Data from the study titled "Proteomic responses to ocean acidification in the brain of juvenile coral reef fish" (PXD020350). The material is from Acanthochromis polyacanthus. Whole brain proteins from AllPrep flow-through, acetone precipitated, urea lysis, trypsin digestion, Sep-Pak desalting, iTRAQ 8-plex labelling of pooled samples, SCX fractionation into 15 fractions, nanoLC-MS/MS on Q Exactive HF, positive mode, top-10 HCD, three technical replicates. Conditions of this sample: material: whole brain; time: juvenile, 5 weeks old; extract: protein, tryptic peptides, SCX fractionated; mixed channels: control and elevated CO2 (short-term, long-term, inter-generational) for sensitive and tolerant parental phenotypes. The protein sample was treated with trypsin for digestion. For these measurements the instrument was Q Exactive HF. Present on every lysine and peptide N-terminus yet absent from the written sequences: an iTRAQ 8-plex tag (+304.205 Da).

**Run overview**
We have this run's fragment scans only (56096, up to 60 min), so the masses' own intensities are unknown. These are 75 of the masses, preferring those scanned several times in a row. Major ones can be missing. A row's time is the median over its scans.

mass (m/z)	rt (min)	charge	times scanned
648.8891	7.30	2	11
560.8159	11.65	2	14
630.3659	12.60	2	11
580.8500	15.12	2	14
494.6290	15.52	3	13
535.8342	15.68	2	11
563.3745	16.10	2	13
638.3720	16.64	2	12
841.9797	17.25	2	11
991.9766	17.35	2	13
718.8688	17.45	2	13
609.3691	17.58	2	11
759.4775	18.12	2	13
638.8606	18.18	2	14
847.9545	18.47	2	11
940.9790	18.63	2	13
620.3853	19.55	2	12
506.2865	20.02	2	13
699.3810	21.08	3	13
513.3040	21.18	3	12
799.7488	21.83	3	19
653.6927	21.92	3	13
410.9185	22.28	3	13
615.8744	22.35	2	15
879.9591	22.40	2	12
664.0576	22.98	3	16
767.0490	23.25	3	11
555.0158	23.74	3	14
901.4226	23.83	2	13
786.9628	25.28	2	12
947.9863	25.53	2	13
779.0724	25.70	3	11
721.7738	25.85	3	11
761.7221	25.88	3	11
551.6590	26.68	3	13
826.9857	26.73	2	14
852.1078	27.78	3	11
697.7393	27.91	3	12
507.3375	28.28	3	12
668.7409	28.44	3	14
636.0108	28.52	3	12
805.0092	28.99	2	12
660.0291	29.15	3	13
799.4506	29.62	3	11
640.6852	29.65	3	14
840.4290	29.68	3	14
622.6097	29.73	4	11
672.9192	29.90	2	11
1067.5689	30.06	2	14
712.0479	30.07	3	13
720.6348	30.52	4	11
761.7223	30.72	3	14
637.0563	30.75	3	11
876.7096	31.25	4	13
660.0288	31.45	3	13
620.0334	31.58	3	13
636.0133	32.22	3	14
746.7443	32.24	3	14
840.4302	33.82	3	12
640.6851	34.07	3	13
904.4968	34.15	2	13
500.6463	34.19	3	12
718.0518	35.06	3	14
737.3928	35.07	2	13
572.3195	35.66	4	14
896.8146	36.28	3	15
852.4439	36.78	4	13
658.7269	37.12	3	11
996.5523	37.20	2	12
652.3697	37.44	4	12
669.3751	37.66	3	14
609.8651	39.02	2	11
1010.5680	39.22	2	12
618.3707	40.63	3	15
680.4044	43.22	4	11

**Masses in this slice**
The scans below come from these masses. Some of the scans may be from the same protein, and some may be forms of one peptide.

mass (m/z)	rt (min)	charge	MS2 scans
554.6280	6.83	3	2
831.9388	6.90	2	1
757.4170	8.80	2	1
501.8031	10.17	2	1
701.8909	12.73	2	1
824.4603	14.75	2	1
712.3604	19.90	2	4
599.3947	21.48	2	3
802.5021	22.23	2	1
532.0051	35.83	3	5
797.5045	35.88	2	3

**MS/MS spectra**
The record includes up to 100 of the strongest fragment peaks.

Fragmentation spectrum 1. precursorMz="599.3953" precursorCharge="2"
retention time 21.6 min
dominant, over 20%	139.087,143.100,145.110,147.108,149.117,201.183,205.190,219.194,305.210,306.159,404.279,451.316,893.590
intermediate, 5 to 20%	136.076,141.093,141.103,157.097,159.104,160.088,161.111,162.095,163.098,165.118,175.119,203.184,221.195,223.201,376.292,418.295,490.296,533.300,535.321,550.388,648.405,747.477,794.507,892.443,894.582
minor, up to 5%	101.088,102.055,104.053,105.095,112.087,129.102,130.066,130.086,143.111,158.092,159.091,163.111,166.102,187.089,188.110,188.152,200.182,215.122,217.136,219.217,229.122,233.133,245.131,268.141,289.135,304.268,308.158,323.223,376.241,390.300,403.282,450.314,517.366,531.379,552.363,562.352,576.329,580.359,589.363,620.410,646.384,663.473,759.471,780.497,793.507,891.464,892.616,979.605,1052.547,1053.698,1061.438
Suggested sequence: unknown

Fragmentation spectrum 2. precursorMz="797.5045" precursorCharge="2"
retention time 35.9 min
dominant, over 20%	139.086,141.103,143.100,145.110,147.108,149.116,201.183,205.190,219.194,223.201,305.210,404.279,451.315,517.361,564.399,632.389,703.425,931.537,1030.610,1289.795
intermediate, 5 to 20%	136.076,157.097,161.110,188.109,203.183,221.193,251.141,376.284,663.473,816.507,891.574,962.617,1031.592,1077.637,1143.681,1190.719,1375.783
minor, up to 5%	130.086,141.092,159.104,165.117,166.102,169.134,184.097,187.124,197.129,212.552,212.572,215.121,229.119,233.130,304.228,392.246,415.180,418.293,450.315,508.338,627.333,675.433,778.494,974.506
Suggested sequence: VLDALDVIK
Confidence: confident, 99%
From: Carbonic anhydrase (A0A3Q1GA66)
Fragment annotation: y1 = 451.315, y2 = 564.399, y3 = 663.473, y4 = 778.494, y5 = 891.574, y6 = 962.617, y7 = 1077.637, y8 = 1190.719, b1 = 404.279, b2 = 517.361, b3 = 632.389, b4 = 703.425, b5 = 816.507, b6 = 931.537, b7 = 1030.610, b8 = 1143.681, a1 = 376.284, a4 = 675.433, int(LD) = 229.119, int(DALD) = 415.180, intact tag = 305.210

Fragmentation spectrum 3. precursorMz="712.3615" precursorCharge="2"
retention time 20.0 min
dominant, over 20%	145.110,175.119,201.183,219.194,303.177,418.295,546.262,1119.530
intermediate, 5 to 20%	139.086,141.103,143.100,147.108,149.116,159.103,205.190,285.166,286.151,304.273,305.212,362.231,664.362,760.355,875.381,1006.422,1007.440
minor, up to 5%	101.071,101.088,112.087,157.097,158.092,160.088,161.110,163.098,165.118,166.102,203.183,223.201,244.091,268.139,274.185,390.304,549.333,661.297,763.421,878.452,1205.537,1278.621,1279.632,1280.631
Suggested sequence: LMDVDQDQR
Confidence: confident, 99%
From: CaM kinase-like vesicle-associated protein (A0A3Q1FW75)
Fragment annotation: y1 = 175.119, y2 = 303.177, y4 = 546.262, y5 = 661.297, y6 = 760.355, y7 = 875.381, y8 = 1006.422, b1 = 418.295, b2 = 549.333, b3 = 664.362, b4 = 763.421, b5 = 878.452, y1-NH3 = 158.092, y2-H2O = 285.166, y2-NH3 = 286.151, a1 = 390.304, int(DQ) = 244.091, imm Q = 101.071, imm R-NH3 = 112.087, intact tag = 305.212

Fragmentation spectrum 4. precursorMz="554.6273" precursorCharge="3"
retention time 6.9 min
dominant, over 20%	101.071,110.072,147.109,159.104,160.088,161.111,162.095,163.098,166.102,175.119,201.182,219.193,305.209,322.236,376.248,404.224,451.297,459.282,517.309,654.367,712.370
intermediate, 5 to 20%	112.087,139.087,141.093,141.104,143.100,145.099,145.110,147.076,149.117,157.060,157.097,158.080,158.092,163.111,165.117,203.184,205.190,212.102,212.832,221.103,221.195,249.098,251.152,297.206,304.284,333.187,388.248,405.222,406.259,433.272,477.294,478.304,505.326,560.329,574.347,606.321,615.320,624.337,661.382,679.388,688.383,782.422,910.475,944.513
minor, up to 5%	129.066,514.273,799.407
Suggested sequence: ATM[Oxidation]QQQHLASAR
Confidence: confident, 99%
From: Chromatin target of PRMT1a (A0A3Q1HJV6)
Fragment annotation: y1 = 175.119, y3 = 333.187, y4 = 404.224, y5 = 517.309, y6 = 654.367, y7 = 782.422, y8 = 910.475, b1 = 376.248, b2 = 477.294, b3 = 624.337, y1-NH3 = 158.092, b2-H2O = 459.282, b3-CH4SO = 560.329, b3-H2O = 606.321, b6-CH4SO = 944.513, imm Q = 101.071, imm H = 110.072, imm R-NH3 = 112.087, intact tag = 305.209

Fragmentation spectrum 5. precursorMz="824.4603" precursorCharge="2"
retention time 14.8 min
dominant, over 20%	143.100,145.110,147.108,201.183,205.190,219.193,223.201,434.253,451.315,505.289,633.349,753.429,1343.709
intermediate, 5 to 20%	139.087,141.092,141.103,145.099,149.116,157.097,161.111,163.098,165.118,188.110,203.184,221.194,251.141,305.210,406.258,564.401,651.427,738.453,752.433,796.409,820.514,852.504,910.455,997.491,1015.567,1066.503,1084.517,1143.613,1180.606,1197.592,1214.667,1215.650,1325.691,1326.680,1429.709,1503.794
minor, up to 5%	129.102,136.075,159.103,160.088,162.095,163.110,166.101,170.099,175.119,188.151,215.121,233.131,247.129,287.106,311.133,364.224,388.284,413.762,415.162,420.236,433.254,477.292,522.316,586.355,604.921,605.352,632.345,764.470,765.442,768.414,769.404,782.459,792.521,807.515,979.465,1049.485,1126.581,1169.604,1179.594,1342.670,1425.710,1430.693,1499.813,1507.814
Suggested sequence: EAQYNSSLK
Confidence: confident, 99%
From: Carbonic anhydrase (A0A3Q1GA66)
Fragment annotation: y1 = 451.315, y2 = 564.401, y3 = 651.427, y4 = 738.453, y5 = 852.504, y6 = 1015.567, y7 = 1143.613, y8 = 1214.667, b1 = 434.253, b2 = 505.289, b3 = 633.349, b4 = 796.409, b5 = 910.455, b6 = 997.491, b7 = 1084.517, b8 = 1197.592, y7-NH3 = 1126.581, b6-H2O = 979.465, b7-H2O = 1066.503, b8-H2O = 1179.594, a1 = 406.258, a2 = 477.292, a3 = 605.352, a4 = 768.414, a8 = 1169.604, imm Y = 136.075, intact tag = 305.210

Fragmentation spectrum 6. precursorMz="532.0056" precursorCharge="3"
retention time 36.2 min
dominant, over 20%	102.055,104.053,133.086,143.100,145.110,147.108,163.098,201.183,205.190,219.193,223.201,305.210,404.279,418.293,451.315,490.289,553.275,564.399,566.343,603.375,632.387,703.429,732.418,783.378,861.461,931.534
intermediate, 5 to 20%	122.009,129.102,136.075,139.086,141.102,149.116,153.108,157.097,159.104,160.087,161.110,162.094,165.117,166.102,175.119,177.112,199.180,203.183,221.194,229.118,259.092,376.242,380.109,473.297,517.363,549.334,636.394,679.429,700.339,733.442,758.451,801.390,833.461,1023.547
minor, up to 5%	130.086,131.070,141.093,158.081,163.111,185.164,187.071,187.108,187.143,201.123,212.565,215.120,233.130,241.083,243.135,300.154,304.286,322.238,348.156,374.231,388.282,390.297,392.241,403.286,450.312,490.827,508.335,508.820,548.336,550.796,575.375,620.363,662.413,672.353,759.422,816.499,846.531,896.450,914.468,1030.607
The same neutral mass as scan 2, at another charge and at about the same time. Shared peaks include scan 2's b1, b2, b3, b4, b6, b7, y1 and y2.
Suggested sequence: VLDALDVIK
Confidence: confident, 99%
From: Carbonic anhydrase (A0A3Q1GA66)
Fragment annotation: y1 = 451.315, y2 = 564.399, b1 = 404.279, b2 = 517.363, b3 = 632.387, b4 = 703.429, b6 = 931.534, b7 = 1030.607, y6-NH3²⁺ = 473.297, intact tag = 305.210

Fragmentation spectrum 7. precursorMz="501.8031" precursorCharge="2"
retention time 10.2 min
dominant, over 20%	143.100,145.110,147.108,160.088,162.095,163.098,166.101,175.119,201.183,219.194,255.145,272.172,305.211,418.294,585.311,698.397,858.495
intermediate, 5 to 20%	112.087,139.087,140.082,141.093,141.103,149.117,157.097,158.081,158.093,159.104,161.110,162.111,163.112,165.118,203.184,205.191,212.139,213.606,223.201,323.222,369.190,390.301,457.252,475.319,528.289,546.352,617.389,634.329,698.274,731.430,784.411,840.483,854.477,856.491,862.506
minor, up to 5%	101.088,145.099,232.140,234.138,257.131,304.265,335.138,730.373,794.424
Suggested sequence: IGAANPR
Confidence: confident, 99%
From: Carbonic anhydrase (A0A3Q1GA66)
Fragment annotation: y1 = 175.119, y2 = 272.172, y4 = 457.252, y5 = 528.289, y6 = 585.311, b1 = 418.294, b2 = 475.319, b3 = 546.352, b4 = 617.389, b5 = 731.430, y1-NH3 = 158.093, y2-NH3 = 255.145, y3-NH3 = 369.190, a1 = 390.301, imm R-NH3 = 112.087, intact tag = 305.211

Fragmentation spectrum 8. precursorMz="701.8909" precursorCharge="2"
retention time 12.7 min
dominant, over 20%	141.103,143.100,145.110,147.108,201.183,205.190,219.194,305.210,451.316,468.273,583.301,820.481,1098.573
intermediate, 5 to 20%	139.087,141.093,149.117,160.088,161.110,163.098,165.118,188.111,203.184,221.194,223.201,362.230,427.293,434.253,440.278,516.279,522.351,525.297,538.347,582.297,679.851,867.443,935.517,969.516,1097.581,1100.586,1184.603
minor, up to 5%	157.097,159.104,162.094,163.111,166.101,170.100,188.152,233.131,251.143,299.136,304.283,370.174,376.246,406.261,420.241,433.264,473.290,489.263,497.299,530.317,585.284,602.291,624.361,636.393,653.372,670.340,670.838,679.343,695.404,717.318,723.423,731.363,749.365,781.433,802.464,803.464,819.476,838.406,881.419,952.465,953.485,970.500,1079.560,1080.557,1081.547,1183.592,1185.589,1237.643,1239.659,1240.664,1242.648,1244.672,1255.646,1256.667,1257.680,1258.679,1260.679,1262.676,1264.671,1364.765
Suggested sequence: YDPSNAK
Confidence: confident, 99%
From: Carbonic anhydrase (A0A3Q1GA66)
Fragment annotation: y1 = 451.316, y2 = 522.351, y3 = 636.393, y4 = 723.423, y5 = 820.481, y6 = 935.517, b1 = 468.273, b2 = 583.301, b5 = 881.419, b6 = 952.465, y5-H2O = 802.464, y5-NH3 = 803.464, b4-H2O = 749.365, a1 = 440.278, int(PSN) = 299.136, intact tag = 305.210

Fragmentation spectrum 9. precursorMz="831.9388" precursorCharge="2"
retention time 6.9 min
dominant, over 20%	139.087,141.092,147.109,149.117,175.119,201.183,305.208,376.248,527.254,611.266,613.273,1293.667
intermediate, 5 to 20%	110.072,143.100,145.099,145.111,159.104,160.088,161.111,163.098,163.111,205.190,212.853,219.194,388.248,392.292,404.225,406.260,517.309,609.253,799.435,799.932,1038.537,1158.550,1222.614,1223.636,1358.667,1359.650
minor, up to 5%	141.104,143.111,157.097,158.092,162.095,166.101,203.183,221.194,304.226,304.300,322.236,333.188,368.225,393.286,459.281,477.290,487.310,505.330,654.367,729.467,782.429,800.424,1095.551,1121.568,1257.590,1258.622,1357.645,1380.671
Suggested sequence: ATM[Oxidation]QQQHLASAR with an M+1 precursor
Confidence: fairly confident, 90%
From: Chromatin target of PRMT1a (A0A3Q1HJV6)
Fragment annotation: y1 = 175.119, y3 = 333.188, y4 = 404.225, y5 = 517.309, y6 = 654.367, y7 = 782.429, y9 = 1038.537, b1 = 376.248, b2 = 477.290, y1-NH3 = 158.092, b2-H2O = 459.281, precursor-CH4SO²⁺ = 799.435, imm H = 110.072, precursor-CH4SO²⁺+i = 799.932

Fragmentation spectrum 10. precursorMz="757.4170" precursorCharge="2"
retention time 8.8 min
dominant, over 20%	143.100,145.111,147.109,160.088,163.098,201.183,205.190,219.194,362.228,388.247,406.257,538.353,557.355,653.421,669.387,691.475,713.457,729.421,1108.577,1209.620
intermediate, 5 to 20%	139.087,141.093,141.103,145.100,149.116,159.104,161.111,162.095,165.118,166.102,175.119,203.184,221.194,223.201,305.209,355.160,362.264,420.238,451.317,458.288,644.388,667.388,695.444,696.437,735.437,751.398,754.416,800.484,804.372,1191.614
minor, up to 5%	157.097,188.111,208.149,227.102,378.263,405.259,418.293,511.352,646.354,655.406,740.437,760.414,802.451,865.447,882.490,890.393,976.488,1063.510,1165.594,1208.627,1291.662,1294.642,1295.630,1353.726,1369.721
Suggested sequence: TPEQSESK
Confidence: confident, 99%
From: CaM kinase-like vesicle-associated protein (A0A3Q1FW75)
Fragment annotation: y1 = 451.317, y2 = 538.353, y3 = 667.388, y4 = 754.416, y5 = 882.490, y7 = 1108.577, b1 = 406.257, b4 = 760.414, b6 = 976.488, b7 = 1063.510, y5-NH3 = 865.447, a1 = 378.263

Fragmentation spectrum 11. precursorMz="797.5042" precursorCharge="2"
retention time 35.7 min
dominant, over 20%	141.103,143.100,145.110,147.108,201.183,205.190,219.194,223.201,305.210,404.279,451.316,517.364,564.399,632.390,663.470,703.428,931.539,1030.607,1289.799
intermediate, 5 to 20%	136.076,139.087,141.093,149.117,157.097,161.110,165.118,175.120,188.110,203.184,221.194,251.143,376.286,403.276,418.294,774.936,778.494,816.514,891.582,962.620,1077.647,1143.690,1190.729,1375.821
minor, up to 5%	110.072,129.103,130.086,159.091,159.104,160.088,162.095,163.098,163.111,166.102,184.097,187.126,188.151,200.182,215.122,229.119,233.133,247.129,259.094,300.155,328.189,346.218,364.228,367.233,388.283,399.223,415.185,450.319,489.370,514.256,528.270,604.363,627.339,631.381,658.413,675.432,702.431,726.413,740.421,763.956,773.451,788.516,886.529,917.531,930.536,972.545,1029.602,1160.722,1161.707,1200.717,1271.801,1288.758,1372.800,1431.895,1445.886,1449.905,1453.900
The same precursor as scan 2 and at about the same time. The peaks in common include that scan's y1, y2, y3, y4, y5, y6, y7 and y8.
Suggested sequence: VLDALDVIK
Confidence: confident, 99%
From: Carbonic anhydrase (A0A3Q1GA66)
Fragment annotation: y1 = 451.316, y2 = 564.399, y3 = 663.470, y4 = 778.494, y5 = 891.582, y6 = 962.620, y7 = 1077.647, y8 = 1190.729, b1 = 404.279, b2 = 517.364, b3 = 632.390, b4 = 703.428, b5 = 816.514, b6 = 931.539, b7 = 1030.607, b8 = 1143.690, a1 = 376.286, a2 = 489.370, a4 = 675.432, a5 = 788.516, int(LD) = 229.119, int(LDA) = 300.155, int(LDV) = 328.189, int(ALDV) = 399.223, int(DALD) = 415.185, intact tag = 305.210

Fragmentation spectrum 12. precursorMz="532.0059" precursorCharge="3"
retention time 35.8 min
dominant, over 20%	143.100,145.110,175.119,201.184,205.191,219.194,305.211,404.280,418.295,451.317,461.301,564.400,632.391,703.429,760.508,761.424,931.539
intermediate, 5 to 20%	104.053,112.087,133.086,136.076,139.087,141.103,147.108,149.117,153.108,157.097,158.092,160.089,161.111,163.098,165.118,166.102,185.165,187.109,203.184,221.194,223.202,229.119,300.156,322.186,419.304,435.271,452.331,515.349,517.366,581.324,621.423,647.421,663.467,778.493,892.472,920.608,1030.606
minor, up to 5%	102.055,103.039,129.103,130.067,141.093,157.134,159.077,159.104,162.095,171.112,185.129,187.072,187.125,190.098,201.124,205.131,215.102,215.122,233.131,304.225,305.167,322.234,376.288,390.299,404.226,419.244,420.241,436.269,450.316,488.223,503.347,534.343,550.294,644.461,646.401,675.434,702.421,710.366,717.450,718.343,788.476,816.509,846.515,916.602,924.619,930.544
The same precursor as scan 6 and at about the same time. The peaks in common include that scan's b1, b2, b3, b4, b6, b7, y1 and y2.
Suggested sequence: VLDALDVIK
Confidence: confident, 99%
From: Carbonic anhydrase (A0A3Q1GA66)
Fragment annotation: y1 = 451.317, y2 = 564.400, y3 = 663.467, y4 = 778.493, b1 = 404.280, b2 = 517.366, b3 = 632.391, b4 = 703.429, b5 = 816.509, b6 = 931.539, b7 = 1030.606, a1 = 376.288, a4 = 675.434, int(LDA) = 300.156, intact tag = 305.211

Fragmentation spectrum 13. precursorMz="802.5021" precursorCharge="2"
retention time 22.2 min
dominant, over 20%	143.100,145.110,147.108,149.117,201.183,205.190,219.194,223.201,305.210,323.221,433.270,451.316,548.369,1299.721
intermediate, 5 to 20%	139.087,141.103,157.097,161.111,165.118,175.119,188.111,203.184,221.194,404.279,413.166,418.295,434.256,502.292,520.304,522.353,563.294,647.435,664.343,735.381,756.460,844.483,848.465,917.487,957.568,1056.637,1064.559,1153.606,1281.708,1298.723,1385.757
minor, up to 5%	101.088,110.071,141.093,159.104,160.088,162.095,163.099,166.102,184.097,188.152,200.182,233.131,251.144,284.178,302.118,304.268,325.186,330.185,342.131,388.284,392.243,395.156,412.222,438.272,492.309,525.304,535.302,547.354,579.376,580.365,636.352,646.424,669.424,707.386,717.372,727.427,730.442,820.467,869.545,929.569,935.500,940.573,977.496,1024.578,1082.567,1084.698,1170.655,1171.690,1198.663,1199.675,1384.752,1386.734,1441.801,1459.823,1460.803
Suggested sequence: QSPINIVPK
Confidence: confident, 99%
From: Carbonic anhydrase (A0A3Q1GA66)
Fragment annotation: y1 = 451.316, y2 = 548.369, y3 = 647.435, y7 = 1084.698, b1 = 433.270, b2 = 520.304, b4 = 730.442, b5 = 844.483, b6 = 957.568, b7 = 1056.637, b2-H2O = 502.292, a2 = 492.309, a6 = 929.569, intact tag = 305.210

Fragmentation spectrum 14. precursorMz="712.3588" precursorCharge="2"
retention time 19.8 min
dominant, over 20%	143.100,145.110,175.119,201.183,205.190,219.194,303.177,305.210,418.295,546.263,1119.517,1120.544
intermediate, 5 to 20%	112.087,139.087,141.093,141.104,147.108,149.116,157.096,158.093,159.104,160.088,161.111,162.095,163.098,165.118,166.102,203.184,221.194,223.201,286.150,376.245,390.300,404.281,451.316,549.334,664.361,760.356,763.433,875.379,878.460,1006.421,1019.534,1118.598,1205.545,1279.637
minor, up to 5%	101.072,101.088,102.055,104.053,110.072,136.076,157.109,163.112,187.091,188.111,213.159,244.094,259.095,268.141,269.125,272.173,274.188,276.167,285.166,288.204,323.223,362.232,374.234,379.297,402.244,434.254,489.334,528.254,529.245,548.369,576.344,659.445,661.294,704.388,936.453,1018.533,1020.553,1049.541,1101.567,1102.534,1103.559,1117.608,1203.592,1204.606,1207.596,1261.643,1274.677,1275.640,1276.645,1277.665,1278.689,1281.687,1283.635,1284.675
Same precursor as scan 3 and at about the same time. The peaks in common include that scan's b5, y1, y2, y4, y5, y6, y7 and y8.
Suggested sequence: LMDVDQDQR
Confidence: confident, 99%
From: CaM kinase-like vesicle-associated protein (A0A3Q1FW75)
Fragment annotation: y1 = 175.119, y2 = 303.177, y4 = 546.263, y5 = 661.294, y6 = 760.356, y7 = 875.379, y8 = 1006.421, b1 = 418.295, b2 = 549.334, b3 = 664.361, b4 = 763.433, b5 = 878.460, y1-H2O = 157.109, y1-NH3 = 158.093, y2-H2O = 285.166, y2-NH3 = 286.150, y4-H2O = 528.254, a1 = 390.300, imm Q = 101.072, imm M = 104.053, imm R-NH3 = 112.087, intact tag = 305.210

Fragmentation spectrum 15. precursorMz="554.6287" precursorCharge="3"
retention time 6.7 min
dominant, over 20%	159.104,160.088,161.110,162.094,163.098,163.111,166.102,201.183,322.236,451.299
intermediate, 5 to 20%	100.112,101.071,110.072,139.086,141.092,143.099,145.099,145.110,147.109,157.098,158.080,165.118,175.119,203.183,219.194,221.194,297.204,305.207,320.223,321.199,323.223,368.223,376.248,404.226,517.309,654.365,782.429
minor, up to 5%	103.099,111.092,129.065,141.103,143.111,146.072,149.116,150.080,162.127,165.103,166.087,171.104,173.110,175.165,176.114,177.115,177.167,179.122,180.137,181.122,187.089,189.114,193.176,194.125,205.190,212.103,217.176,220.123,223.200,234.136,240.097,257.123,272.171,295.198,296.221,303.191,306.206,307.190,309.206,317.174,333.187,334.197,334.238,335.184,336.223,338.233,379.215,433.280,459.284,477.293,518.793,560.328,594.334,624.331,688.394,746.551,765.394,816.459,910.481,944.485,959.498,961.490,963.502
Same precursor as scan 4 and at about the same time. Recurring here: scan 4's b3, y1, y3, y4, y5, y6, y7 and y8.
Suggested sequence: ATM[Oxidation]QQQHLASAR
Confidence: fairly confident, 90%
From: Chromatin target of PRMT1a (A0A3Q1HJV6)
Fragment annotation: y1 = 175.119, y3 = 333.187, y4 = 404.226, y5 = 517.309, y6 = 654.365, y7 = 782.429, y8 = 910.481, b1 = 376.248, b2 = 477.293, b3 = 624.331, y7-NH3 = 765.394, b2-H2O = 459.284, b4-CH4SO = 688.394, imm Q = 101.071, imm H = 110.072

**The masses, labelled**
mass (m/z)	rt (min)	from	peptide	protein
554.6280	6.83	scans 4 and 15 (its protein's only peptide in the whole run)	ATM[Oxidation]QQQHLASAR	Chromatin target of PRMT1a (A0A3Q1HJV6) (rests on one peptide)
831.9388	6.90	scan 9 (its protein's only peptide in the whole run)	ATM[Oxidation]QQQHLASAR with an M+1 precursor	Chromatin target of PRMT1a (A0A3Q1HJV6) (rests on one peptide)
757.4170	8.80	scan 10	TPEQSESK	CaM kinase-like vesicle-associated protein (A0A3Q1FW75)
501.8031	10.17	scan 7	IGAANPR	Carbonic anhydrase (A0A3Q1GA66)
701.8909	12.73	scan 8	YDPSNAK	Carbonic anhydrase (A0A3Q1GA66)
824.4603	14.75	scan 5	EAQYNSSLK	Carbonic anhydrase (A0A3Q1GA66)
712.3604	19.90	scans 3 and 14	LMDVDQDQR	CaM kinase-like vesicle-associated protein (A0A3Q1FW75)
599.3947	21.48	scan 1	no label	-
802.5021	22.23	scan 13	QSPINIVPK	Carbonic anhydrase (A0A3Q1GA66)
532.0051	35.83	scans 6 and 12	VLDALDVIK	Carbonic anhydrase (A0A3Q1GA66)
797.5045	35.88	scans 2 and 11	VLDALDVIK	Carbonic anhydrase (A0A3Q1GA66)

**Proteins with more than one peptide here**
- Scans 2, 5, 6, 7, 8, 11, 12 and 13: 5 peptides of Carbonic anhydrase (A0A3Q1GA66). These scans cover residues 28-45, 51-57, 149-155 and 159-167 of its 260 residues.
- Scans 3, 10 and 14: 2 peptides of CaM kinase-like vesicle-associated protein (A0A3Q1FW75). These scans cover residues 266-274 and 328-335 of its 397 residues.